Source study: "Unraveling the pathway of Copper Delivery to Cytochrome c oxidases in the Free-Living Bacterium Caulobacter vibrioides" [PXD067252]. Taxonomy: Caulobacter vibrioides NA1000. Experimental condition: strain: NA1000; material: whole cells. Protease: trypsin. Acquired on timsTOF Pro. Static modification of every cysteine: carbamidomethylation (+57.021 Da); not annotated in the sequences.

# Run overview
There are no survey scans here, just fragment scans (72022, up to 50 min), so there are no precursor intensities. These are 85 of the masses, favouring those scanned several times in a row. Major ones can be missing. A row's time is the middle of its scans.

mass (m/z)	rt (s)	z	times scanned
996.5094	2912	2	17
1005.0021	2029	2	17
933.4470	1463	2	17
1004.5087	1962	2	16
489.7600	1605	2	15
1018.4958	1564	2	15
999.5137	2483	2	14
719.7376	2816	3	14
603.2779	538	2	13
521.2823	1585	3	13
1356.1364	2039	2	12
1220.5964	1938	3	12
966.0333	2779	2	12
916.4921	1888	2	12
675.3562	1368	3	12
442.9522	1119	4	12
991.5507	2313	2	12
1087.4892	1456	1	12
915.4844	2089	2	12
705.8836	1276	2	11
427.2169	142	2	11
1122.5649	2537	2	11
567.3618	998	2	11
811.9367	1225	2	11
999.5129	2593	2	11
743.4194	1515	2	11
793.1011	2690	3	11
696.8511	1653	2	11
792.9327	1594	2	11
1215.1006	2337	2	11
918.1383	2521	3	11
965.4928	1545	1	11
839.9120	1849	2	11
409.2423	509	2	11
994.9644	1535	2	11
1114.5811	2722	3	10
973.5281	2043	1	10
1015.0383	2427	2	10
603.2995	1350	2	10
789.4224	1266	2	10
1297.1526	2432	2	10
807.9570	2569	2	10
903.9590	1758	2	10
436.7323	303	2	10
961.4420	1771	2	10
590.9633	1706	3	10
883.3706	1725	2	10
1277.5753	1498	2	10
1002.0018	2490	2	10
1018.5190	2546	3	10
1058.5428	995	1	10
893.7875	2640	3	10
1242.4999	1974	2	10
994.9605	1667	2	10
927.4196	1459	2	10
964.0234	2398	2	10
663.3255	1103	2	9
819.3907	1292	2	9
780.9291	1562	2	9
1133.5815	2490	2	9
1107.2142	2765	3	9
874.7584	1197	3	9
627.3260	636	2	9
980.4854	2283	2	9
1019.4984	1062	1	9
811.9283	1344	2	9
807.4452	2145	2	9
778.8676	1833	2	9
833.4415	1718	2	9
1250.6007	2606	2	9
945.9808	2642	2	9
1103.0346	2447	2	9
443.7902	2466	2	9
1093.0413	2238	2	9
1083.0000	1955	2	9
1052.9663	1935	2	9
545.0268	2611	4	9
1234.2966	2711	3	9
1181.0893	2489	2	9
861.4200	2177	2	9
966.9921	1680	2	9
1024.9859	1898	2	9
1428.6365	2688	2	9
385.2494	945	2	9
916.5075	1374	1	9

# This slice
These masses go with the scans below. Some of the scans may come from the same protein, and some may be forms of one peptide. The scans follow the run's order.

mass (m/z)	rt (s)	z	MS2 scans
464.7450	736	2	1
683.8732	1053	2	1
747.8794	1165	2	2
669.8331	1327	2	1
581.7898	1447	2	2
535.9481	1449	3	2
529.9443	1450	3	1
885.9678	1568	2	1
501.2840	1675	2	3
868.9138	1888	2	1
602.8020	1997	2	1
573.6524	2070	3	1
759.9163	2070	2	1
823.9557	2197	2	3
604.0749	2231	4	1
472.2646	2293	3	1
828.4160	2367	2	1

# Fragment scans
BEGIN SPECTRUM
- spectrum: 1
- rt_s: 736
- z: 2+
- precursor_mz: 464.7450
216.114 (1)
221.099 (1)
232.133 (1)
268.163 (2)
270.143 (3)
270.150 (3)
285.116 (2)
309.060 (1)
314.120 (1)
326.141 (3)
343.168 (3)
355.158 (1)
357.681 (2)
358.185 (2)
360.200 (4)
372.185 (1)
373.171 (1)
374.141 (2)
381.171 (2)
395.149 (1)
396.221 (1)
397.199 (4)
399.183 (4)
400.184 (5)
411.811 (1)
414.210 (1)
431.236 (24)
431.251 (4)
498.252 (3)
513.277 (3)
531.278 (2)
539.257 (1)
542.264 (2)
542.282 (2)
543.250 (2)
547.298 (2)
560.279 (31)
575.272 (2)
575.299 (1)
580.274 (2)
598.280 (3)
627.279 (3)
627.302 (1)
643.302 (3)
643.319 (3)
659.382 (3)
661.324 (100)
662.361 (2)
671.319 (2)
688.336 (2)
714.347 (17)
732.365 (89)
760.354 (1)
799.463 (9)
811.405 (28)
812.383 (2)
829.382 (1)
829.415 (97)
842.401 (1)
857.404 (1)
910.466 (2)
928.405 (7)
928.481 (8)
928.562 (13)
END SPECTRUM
Likeliest peptide: VPATEAQGR - 99%
Source protein: Peptide chain release factor 1 (prfA, Q9A9V5)
Peak identities: 268.163 b3 | 270.143 int. PAT | 343.168 y3-NH3 | 357.681 y7-H2O++ | 360.200 y3 | 373.171 int. ATEA | 414.210 y4-NH3 | 431.236 y4 | 498.252 b5 | 542.264 y5-H2O | 543.250 y5-NH3 | 560.279 y5 | 598.280 int. PATEAQ | 643.319 y6-H2O | 661.324 y6 | 714.347 y7-H2O | 732.365 y7 | 811.405 y8-H2O | 812.383 y8-NH3 | 829.415 y8 | 928.481 precursor

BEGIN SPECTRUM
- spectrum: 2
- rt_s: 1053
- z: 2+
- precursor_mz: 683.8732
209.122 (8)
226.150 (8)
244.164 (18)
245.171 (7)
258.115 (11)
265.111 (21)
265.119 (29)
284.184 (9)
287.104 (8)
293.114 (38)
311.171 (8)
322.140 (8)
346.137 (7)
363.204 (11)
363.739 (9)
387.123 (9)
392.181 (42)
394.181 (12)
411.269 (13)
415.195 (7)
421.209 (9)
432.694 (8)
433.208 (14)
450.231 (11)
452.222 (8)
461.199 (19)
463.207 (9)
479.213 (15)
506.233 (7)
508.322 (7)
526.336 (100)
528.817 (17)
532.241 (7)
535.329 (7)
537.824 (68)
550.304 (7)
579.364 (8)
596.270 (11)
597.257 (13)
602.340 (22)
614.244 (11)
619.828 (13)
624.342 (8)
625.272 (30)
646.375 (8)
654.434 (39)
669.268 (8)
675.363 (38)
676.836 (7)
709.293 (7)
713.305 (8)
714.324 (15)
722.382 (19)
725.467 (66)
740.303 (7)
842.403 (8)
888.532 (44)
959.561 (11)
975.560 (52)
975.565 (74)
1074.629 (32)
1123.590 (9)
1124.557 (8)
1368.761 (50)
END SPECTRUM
Likeliest peptide: YEVSYAKPGKPK - 99%
Source protein: Xaa-pro dipeptidyl-peptidase (CCNA_02237, A0A0H3CBJ5)
Peak identities: 244.164 y2 | 265.119 a2 | 293.114 b2 | 322.140 int. SYA | 363.204 int. YAK | 392.181 b3 | 411.269 y4-H2O | 421.209 b7++ | 461.199 b4-H2O | 479.213 b4 | 526.336 y5 | 528.817 y10-H2O++ | 537.824 y10++ | 602.340 y11++ | 654.434 y6 | 675.363 precursor-NH3++ | 713.305 b6 | 725.467 y7 | 888.532 y8 | 975.560 y9 | 1074.629 y10 | 1123.590 b10

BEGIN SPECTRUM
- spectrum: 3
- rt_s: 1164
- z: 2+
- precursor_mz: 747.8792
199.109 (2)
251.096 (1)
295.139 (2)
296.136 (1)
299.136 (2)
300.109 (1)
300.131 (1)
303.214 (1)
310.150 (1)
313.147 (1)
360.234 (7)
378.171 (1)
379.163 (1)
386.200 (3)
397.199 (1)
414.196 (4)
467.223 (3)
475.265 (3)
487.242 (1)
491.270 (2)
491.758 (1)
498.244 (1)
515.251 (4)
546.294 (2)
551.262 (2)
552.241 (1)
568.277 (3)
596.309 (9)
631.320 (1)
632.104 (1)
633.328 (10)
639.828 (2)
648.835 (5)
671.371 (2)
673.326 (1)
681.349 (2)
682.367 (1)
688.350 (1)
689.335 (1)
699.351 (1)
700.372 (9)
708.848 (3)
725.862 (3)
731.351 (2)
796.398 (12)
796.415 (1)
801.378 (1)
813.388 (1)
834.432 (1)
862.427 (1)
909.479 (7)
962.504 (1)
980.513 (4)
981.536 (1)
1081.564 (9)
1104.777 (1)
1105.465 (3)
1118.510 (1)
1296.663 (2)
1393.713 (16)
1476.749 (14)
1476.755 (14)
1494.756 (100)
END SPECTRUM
Likeliest peptide: TPSQTALYSADGKR - 99%
Source protein: Xaa-pro dipeptidyl-peptidase (CCNA_02237, A0A0H3CBJ5)
Peak identities: 199.109 b2 | 303.214 y2 | 360.234 y3 | 386.200 a4 | 414.196 b4 | 475.265 y4 | 515.251 b5 | 546.294 y5 | 568.277 b6-H2O | 596.309 y11-H2O++ | 633.328 y6 | 639.828 y12-H2O++ | 648.835 y12++ | 681.349 b7-H2O | 688.350 y13-H2O++ | 796.398 y7 | 834.432 a8 | 862.427 b8 | 909.479 y8 | 962.504 y9-H2O | 980.513 y9 | 1081.564 y10 | 1118.510 b11-NH3 | 1296.663 y12 | 1393.713 y13 | 1494.756 precursor

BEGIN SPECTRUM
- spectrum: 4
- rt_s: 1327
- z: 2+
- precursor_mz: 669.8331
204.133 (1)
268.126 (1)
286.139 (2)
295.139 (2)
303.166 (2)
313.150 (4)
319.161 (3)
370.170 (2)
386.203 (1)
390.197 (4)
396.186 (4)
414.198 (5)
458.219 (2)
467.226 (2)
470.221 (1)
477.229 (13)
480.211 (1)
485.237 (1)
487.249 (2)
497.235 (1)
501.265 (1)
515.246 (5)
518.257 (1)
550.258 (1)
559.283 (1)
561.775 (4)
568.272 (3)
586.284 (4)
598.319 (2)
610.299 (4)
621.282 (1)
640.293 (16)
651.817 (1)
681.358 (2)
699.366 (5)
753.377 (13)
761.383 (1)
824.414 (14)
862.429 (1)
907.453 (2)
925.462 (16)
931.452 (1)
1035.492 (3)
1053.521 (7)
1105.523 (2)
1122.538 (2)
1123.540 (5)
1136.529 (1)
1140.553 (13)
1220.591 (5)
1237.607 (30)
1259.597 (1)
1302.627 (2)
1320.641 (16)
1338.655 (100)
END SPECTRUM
Compared with scan 3, this peptide measures about 156.09 Da lighter. Shared peaks include scan 3's b4, b5 and b8. Moved by the same mass: that scan's y5 to 390.197 (y4 here), y6 to 477.229 (y5 here), y7 to 640.293 (y6 here), y8 to 753.377 (y7 here), y9 to 824.414 (y8 here).
Likeliest peptide: TPSQTALYSADGK - 99%
Source protein: Xaa-pro dipeptidyl-peptidase (CCNA_02237, A0A0H3CBJ5)
Peak identities: 204.133 y2 | 268.126 b3-H2O | 286.139 b3 | 295.139 int. PSQ-H2O | 313.150 int. PSQ | 319.161 y3 | 386.203 a4 | 390.197 y4 | 396.186 b4-H2O | 414.198 b4 | 477.229 y5 | 485.237 int. PSQTA | 487.249 a5 | 497.235 b5-H2O | 515.246 b5 | 518.257 y10-H2O++ | 561.775 y11-H2O++ | 568.272 b6-H2O | 586.284 b6 | 598.319 int. PSQTAL | 610.299 y12-H2O++ | 640.293 y6 | 681.358 b7-H2O | 699.366 b7 | 753.377 y7 | 824.414 y8 | 862.429 b8 | 907.453 y9-H2O | 925.462 y9 | 931.452 b9-H2O | 1053.521 y10 | 1122.538 y11-H2O | 1140.553 y11 | 1237.607 y12 | 1338.655 precursor

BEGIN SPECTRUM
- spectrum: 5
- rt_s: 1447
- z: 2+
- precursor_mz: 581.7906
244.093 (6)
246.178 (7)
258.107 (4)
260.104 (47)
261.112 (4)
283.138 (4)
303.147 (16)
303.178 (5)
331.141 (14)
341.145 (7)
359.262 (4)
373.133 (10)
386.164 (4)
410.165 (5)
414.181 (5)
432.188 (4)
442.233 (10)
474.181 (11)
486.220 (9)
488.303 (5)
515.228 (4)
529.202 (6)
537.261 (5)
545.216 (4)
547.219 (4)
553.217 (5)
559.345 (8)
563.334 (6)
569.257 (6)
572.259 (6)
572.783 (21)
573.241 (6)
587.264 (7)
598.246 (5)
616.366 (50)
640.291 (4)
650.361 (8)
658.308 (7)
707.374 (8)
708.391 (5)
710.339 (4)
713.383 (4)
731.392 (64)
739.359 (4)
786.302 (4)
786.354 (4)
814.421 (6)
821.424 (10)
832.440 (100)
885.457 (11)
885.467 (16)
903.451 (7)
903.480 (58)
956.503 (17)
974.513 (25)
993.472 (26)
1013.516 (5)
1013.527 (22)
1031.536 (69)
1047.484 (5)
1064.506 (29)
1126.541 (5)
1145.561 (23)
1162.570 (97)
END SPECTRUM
Likeliest peptide: MGAATDGAEIVK - 99%
Source protein: Peptide chain release factor 1 (prfA, Q9A9V5)
Peak identities: 244.093 int. DGA | 246.178 y2 | 258.107 int. GAE | 260.104 b3 | 303.147 a4 | 331.141 b4 | 359.262 y3 | 373.133 int. DGAE | 414.181 b5-H2O | 432.188 b5 | 488.303 y4 | 529.202 b6-H2O | 547.219 b6 | 559.345 y5 | 572.783 precursor-H2O++ | 616.366 y6 | 713.383 y7-H2O | 731.392 y7 | 786.302 b9-H2O | 814.421 y8-H2O | 832.440 y8 | 885.467 y9-H2O | 903.480 y9 | 956.503 y10-H2O | 974.513 y10 | 1013.527 y11-H2O | 1031.536 y11 | 1162.570 precursor

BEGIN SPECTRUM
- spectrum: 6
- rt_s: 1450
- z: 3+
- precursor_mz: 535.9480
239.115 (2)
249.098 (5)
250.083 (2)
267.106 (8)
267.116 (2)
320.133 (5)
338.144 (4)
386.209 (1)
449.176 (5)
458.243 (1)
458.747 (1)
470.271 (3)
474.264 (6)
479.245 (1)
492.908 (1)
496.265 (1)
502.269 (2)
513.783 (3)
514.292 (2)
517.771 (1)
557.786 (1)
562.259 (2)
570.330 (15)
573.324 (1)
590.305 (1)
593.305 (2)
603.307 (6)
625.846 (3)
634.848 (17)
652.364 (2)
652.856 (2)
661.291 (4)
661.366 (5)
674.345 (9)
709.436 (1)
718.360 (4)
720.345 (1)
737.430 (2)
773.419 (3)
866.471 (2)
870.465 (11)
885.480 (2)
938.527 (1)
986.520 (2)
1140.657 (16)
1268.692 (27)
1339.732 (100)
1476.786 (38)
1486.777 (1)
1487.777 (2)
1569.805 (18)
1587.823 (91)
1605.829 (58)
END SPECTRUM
Likeliest peptide: EHAELRPVAEAVER - 99%
Source protein: Peptide chain release factor 1 (prfA, Q9A9V5)
Peak identities: 239.115 a2 | 249.098 b2-H2O | 267.106 b2 | 320.133 b3-H2O | 338.144 b3 | 386.209 y3-NH3 | 449.176 b4-H2O | 458.243 b8-NH3++ | 470.271 int. AELR | 474.264 y4 | 502.269 b9++ | 513.783 y9++ | 557.786 b10-H2O++ | 562.259 b5-H2O | 570.330 y10++ | 593.305 b11-H2O++ | 603.307 y5 | 625.846 y11-H2O++ | 634.848 y11++ | 661.366 y12-H2O++ | 674.345 y6 | 718.360 b6-H2O | 773.419 y7 | 870.465 y8 | 1268.692 y11 | 1339.732 y12 | 1476.786 y13 | 1605.829 precursor

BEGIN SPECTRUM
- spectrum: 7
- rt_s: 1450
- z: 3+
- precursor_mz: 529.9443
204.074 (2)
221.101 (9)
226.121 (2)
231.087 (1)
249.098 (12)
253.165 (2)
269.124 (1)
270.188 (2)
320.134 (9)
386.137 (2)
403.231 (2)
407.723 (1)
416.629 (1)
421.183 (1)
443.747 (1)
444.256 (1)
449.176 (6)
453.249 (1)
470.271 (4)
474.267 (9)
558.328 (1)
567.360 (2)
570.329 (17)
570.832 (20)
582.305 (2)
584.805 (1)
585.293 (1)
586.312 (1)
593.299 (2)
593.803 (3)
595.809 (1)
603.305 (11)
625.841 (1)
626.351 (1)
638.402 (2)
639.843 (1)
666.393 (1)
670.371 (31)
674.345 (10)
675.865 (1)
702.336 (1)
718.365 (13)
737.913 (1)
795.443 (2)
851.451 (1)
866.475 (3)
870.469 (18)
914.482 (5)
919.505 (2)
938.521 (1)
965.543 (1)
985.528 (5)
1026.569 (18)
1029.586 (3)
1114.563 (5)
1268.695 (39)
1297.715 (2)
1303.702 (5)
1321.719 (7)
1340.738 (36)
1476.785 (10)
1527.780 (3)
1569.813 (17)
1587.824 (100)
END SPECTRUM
Against scan 6, the neutral mass is about 18.01 Da lighter. The peaks in common include scan 6's y4, y5, y6, y8, y10++, y11 and y13. Shifted by that mass: scan 6's b2 to 249.098, b3 to 320.134.
Likeliest peptide: [Glu->pyro-Glu]-EHAELRPVAEAVER - 85%
Source protein: Peptide chain release factor 1 (prfA, Q9A9V5)
Peak identities: 221.101 a2 | 231.087 b2-H2O | 249.098 b2 | 320.134 b3 | 403.231 y3 | 421.183 a4 | 449.176 b4 | 470.271 int. AELR | 474.267 y4 | 570.329 y10++ | 570.832 y10++ M+1 | 585.293 y5-H2O | 593.299 b11++ | 593.803 b11++ M+1 | 603.305 y5 | 625.841 y11-H2O++ | 670.371 y12++ | 674.345 y6 | 718.365 b6 | 870.469 y8 | 914.482 b8 | 985.528 b9 | 1026.569 y9 | 1114.563 b10 | 1268.695 y11 | 1321.719 y12-H2O | 1476.785 y13 | 1587.824 precursor

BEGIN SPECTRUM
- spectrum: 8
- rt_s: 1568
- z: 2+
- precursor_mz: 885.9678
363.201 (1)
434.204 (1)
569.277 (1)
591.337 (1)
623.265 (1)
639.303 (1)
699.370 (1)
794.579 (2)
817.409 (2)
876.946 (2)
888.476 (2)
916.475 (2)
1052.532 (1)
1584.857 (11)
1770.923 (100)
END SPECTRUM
Likeliest peptide: ADIGPGGATVVNQRYPR - 90%
Source protein: Xaa-pro dipeptidyl-peptidase (CCNA_02237, A0A0H3CBJ5)
Peak identities: 591.337 y4 | 639.303 b8 | 699.370 y13-NH3++ | 876.946 precursor-H2O++ | 1052.532 b12 | 1584.857 y15 | 1770.923 precursor

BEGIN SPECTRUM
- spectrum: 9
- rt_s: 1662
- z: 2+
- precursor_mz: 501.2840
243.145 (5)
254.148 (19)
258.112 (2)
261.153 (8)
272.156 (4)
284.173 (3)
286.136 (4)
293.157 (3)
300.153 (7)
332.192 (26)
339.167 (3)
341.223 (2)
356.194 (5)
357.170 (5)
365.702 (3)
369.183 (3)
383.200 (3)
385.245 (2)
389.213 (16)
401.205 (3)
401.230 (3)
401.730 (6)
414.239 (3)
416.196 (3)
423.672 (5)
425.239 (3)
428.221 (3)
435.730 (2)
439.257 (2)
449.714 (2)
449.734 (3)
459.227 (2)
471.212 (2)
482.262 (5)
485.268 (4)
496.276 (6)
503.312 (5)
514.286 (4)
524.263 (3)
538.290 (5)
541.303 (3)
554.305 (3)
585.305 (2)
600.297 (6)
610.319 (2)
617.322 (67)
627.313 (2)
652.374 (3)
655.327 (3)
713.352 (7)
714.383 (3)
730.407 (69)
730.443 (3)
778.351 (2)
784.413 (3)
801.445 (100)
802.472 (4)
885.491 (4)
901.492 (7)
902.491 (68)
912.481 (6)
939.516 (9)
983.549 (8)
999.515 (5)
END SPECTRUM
Likeliest peptide: VTALDLGANK - 99%
Source protein: Xaa-pro dipeptidyl-peptidase (CCNA_02237, A0A0H3CBJ5)
Peak identities: 243.145 y2-H2O | 254.148 b3-H2O | 261.153 y2 | 272.156 b3 | 300.153 int. ALD | 332.192 y3 | 356.194 int. LGAN | 385.245 b4 | 389.213 y4 | 401.230 y8++ | 482.262 b5-H2O | 485.268 y5-NH3 | 600.297 y6-NH3 | 617.322 y6 | 730.407 y7 | 784.413 y8-NH3 | 801.445 y8 | 902.491 y9

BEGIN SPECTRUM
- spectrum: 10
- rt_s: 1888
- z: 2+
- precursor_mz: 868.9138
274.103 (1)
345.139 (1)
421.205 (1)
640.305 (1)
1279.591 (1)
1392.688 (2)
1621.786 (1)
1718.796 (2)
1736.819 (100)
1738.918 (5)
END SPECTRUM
Likeliest peptide: DSAALSSGDKELSEAEK - 90%
Source protein: Xaa-pro dipeptidyl-peptidase (CCNA_02237, A0A0H3CBJ5)
Peak identities: 274.103 b3 | 345.139 b4 | 640.305 y12++ | 1279.591 y12 | 1392.688 y13 | 1621.786 y16 | 1736.819 precursor

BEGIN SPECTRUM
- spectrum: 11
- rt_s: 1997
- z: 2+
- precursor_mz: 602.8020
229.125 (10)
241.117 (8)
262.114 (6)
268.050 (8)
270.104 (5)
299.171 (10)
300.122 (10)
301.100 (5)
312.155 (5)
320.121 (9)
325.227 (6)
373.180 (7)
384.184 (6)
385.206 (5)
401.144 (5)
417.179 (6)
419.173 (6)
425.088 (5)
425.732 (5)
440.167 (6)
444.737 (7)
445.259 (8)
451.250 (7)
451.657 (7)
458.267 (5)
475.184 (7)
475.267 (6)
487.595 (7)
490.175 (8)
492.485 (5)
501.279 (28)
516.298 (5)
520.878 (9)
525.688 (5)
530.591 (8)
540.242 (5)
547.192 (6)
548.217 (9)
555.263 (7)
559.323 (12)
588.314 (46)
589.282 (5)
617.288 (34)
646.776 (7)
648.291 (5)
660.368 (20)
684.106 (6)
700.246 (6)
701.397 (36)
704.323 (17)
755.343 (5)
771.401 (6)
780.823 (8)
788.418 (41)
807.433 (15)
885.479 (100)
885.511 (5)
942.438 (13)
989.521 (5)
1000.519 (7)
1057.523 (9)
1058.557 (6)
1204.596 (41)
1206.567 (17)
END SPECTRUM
Likeliest peptide: FGDPSLSGPTAR - 99%
Source protein: Xaa-pro dipeptidyl-peptidase (CCNA_02237, A0A0H3CBJ5)
Peak identities: 320.121 b3 | 385.206 int. PSLS | 417.179 b4 | 501.279 y5 | 588.314 y6 | 617.288 b6 | 701.397 y7 | 704.323 b7 | 771.401 y8-NH3 | 788.418 y8 | 885.479 y9 | 1000.519 y10 | 1057.523 y11 | 1204.596 precursor

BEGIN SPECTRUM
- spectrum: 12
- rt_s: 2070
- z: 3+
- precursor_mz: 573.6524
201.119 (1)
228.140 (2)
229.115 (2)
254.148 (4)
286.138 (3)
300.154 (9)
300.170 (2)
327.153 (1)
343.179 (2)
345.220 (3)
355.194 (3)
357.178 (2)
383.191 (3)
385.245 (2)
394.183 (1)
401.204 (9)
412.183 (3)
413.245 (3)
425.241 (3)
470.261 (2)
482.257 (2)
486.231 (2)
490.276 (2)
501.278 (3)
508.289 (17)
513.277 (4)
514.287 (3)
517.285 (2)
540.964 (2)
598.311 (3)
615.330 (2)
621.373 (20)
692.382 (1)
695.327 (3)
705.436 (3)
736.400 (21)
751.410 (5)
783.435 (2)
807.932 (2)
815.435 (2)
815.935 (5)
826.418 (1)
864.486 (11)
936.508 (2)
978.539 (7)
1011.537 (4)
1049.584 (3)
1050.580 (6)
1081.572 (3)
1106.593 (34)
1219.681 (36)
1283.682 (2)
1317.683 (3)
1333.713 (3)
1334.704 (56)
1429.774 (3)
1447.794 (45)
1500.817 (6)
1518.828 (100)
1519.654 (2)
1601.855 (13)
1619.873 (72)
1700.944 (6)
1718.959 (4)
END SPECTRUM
Against scan 9, this peptide measures about 717.38 Da heavier. Shared peaks include scan 9's b4. Moved by the same mass: scan 9's y2 to 978.539 (y8 here), y3 to 1049.584 (y9 here), y4 to 1106.593 (y10 here), y6 to 1334.704 (y12 here), y7 to 1447.794 (y13 here).
Likeliest peptide: VTALDLGANKDIYVAR - 99%
Source protein: Xaa-pro dipeptidyl-peptidase (CCNA_02237, A0A0H3CBJ5)
Peak identities: 254.148 b3-H2O | 286.138 int. DLG | 300.154 int. ALD | 357.178 int. DLGA | 385.245 b4 | 401.204 int. TALD | 482.257 b5-H2O | 490.276 y4-H2O | 508.289 y4 | 621.373 y5 | 736.400 y6 | 751.410 y14-NH3++ | 978.539 y8 | 1049.584 y9 | 1106.593 y10 | 1219.681 y11 | 1317.683 y12-NH3 | 1334.704 y12 | 1429.774 y13-H2O | 1447.794 y13 | 1500.817 y14-H2O | 1518.828 y14 | 1601.855 y15-H2O | 1619.873 y15

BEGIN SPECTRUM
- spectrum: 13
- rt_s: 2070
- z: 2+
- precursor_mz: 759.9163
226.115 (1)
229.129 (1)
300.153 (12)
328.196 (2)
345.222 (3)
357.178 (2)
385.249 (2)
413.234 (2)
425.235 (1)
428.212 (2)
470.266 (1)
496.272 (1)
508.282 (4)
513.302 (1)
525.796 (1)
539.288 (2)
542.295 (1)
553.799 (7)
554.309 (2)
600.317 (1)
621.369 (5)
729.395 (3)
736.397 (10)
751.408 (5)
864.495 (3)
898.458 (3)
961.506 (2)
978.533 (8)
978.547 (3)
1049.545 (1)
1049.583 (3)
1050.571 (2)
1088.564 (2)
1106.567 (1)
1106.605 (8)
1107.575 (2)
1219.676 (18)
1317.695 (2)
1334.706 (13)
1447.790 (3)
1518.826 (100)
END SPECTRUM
Relative to scan 12, this peptide measures about 200.12 Da lighter. Shared peaks include scan 12's y5, y6, y8, y9, y10, y11, y12 and y13.
Likeliest peptide: ALDLGANKDIYVAR - 99%
Source protein: Xaa-pro dipeptidyl-peptidase (CCNA_02237, A0A0H3CBJ5)
Peak identities: 229.129 y2-NH3 | 300.153 b3 | 328.196 y3-NH3 | 345.222 y3 | 357.178 int. DLGA | 413.234 b4 | 470.266 b5 | 508.282 y4 | 553.799 y10++ | 621.369 y5 | 736.397 y6 | 751.408 precursor-NH3++ | 864.495 y7 | 898.458 b9 | 961.506 y8-NH3 | 978.533 y8 | 1049.583 y9 | 1088.564 y10-H2O | 1106.605 y10 | 1219.676 y11 | 1317.695 y12-NH3 | 1334.706 y12 | 1447.790 y13 | 1518.826 precursor

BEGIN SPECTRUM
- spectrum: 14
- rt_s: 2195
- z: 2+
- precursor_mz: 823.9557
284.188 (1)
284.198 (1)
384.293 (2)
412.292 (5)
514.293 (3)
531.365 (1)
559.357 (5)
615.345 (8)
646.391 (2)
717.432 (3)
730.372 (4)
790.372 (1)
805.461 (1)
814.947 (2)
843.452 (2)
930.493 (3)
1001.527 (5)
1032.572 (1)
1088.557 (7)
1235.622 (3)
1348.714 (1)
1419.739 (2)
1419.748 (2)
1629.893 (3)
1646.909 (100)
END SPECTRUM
Likeliest peptide: KVAIFSASIDTPIER - 50%; alternatively KVALFSASIDTPIER - 50%
I/L variants: identical fragment masses.
Source protein: Xaa-pro dipeptidyl-peptidase (CCNA_02237, A0A0H3CBJ5)
Peak identities under the best match: 284.198 int. VAI | 384.293 a4 | 412.292 b4 | 514.293 y4 | 531.365 a5 | 559.357 b5 | 615.345 y5 | 646.391 b6 | 717.432 b7 | 730.372 y6 | 814.947 precursor-H2O++ | 843.452 y7 | 930.493 y8 | 1001.527 y9 | 1032.572 b10 | 1088.557 y10 | 1235.622 y11 | 1348.714 y12 | 1419.748 y13 | 1646.909 precursor

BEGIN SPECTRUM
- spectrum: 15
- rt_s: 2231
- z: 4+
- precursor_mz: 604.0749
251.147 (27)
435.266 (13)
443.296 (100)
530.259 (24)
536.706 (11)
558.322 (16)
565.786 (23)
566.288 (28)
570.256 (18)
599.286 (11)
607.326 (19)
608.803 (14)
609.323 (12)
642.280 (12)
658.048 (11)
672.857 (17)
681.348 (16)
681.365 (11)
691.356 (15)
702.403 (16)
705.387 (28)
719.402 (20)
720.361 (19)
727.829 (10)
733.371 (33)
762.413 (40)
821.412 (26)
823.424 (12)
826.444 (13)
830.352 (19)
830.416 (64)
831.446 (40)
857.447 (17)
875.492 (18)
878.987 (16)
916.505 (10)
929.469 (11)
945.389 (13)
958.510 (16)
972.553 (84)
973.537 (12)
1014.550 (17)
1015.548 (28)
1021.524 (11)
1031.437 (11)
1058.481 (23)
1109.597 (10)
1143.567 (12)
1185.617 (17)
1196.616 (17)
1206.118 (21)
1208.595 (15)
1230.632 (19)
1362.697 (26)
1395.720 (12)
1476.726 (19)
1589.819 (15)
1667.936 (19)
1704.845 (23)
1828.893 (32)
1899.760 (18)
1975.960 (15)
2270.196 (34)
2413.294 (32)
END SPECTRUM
Likeliest peptide: AADGETLHYEILKPIGFDPAKK - 90%
Source protein: Xaa-pro dipeptidyl-peptidase (CCNA_02237, A0A0H3CBJ5)
Peak identities: 443.296 y4 | 530.259 int. PIGFD | 558.322 y5 | 705.387 y6 | 719.402 y19+++ | 762.413 y7 | 826.444 b15++ | 875.492 y8 | 972.553 y9
Further peaks fit a co-eluting peptide: LHLAGDVDIDPDKFEREELAK, 4+, precursor 603.31. Ions: 821.412 b8 | 1021.524 y8 | 1476.726 y12 | 1589.819 y13 | 1704.845 y14 | 1975.960 y17

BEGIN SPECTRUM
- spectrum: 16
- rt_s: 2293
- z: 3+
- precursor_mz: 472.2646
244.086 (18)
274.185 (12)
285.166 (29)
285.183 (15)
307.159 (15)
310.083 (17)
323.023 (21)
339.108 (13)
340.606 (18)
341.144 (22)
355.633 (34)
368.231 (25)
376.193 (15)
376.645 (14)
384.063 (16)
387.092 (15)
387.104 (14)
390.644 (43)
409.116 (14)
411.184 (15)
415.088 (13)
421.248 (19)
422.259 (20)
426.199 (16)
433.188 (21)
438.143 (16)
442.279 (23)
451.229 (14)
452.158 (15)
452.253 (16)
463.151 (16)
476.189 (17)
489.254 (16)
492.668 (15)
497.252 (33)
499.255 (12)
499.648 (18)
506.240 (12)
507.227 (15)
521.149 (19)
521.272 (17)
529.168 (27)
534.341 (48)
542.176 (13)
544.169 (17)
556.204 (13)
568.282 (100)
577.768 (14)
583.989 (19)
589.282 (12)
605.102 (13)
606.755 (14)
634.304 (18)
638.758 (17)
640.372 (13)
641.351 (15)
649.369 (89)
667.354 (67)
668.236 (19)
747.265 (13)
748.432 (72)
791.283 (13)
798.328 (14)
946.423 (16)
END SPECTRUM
Likeliest peptide: AGRPN[Deamidated]AVVDLFVR - 95%
Source protein: Xaa-pro dipeptidyl-peptidase (CCNA_02237, A0A0H3CBJ5)
Peak identities: 274.185 y2 | 285.166 b3 | 421.248 y3 | 489.254 b10-NH3++ | 497.252 b5 | 534.341 y4 | 568.282 b6 | 649.369 y5 | 667.354 b7 | 748.432 y6

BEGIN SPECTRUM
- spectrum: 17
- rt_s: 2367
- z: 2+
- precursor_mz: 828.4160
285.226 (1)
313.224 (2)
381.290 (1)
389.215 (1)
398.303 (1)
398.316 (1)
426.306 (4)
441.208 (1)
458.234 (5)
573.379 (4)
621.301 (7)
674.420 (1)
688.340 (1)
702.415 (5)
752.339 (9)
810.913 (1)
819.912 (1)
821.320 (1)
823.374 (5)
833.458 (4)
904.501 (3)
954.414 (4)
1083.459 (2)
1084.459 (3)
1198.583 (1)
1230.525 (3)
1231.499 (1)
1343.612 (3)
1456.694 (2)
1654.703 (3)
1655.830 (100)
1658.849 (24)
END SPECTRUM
Likeliest peptide: KAILFEMAMYPGER - 99%
Source protein: Xaa-pro dipeptidyl-peptidase (CCNA_02237, A0A0H3CBJ5)
Peak identities: 285.226 a3 | 313.224 b3 | 426.306 b4 | 441.208 y4-NH3 | 458.234 y4 | 573.379 b5 | 621.301 y5 | 674.420 a6 | 702.415 b6 | 752.339 y6 | 819.912 precursor-NH3++ | 823.374 y7 | 833.458 b7 | 904.501 b8 | 954.414 y8 | 1083.459 y9 | 1084.459 y9 M+1 | 1198.583 b10 | 1230.525 y10 | 1343.612 y11 | 1456.694 y12 | 1655.830 precursor

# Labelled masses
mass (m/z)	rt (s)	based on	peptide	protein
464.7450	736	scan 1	VPATEAQGR	prfA
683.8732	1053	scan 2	YEVSYAKPGKPK	Xaa-pro dipeptidyl-peptidase (A0A0H3CBJ5)
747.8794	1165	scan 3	TPSQTALYSADGKR	Xaa-pro dipeptidyl-peptidase (A0A0H3CBJ5)
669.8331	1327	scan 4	TPSQTALYSADGK	Xaa-pro dipeptidyl-peptidase (A0A0H3CBJ5)
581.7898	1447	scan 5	MGAATDGAEIVK	prfA
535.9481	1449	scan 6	EHAELRPVAEAVER	prfA
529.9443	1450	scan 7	[Glu->pyro-Glu]-EHAELRPVAEAVER	prfA
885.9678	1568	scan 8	ADIGPGGATVVNQRYPR	Xaa-pro dipeptidyl-peptidase (A0A0H3CBJ5)
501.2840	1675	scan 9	VTALDLGANK	Xaa-pro dipeptidyl-peptidase (A0A0H3CBJ5)
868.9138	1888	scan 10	DSAALSSGDKELSEAEK	Xaa-pro dipeptidyl-peptidase (A0A0H3CBJ5)
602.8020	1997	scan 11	FGDPSLSGPTAR	Xaa-pro dipeptidyl-peptidase (A0A0H3CBJ5)
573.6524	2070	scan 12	VTALDLGANKDIYVAR	Xaa-pro dipeptidyl-peptidase (A0A0H3CBJ5)
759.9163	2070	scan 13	ALDLGANKDIYVAR	Xaa-pro dipeptidyl-peptidase (A0A0H3CBJ5)
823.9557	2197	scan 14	KVAIFSASIDTPIER (I or L uncertain)	Xaa-pro dipeptidyl-peptidase (A0A0H3CBJ5)
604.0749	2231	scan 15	AADGETLHYEILKPIGFDPAKK	Xaa-pro dipeptidyl-peptidase (A0A0H3CBJ5)
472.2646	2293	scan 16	AGRPN[Deamidated]AVVDLFVR	Xaa-pro dipeptidyl-peptidase (A0A0H3CBJ5)
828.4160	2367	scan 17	KAILFEMAMYPGER	Xaa-pro dipeptidyl-peptidase (A0A0H3CBJ5)

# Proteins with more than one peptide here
- Scans 1, 5, 6 and 7: 3 peptides of Peptide chain release factor 1 (prfA, Q9A9V5). These scans cover residues 22-33, 37-50 and 183-191 of its 356 residues.
- Scans 2, 3, 4, 8, 9, 10, 11, 12, 13, 14, 15, 16 and 17: 13 peptides of Xaa-pro dipeptidyl-peptidase (CCNA_02237, A0A0H3CBJ5). These scans cover residues 30-41, 82-98, 236-265, 272-287, 390-404, 407-418, 447-460, 492-513 and 697-710 of its 738 residues.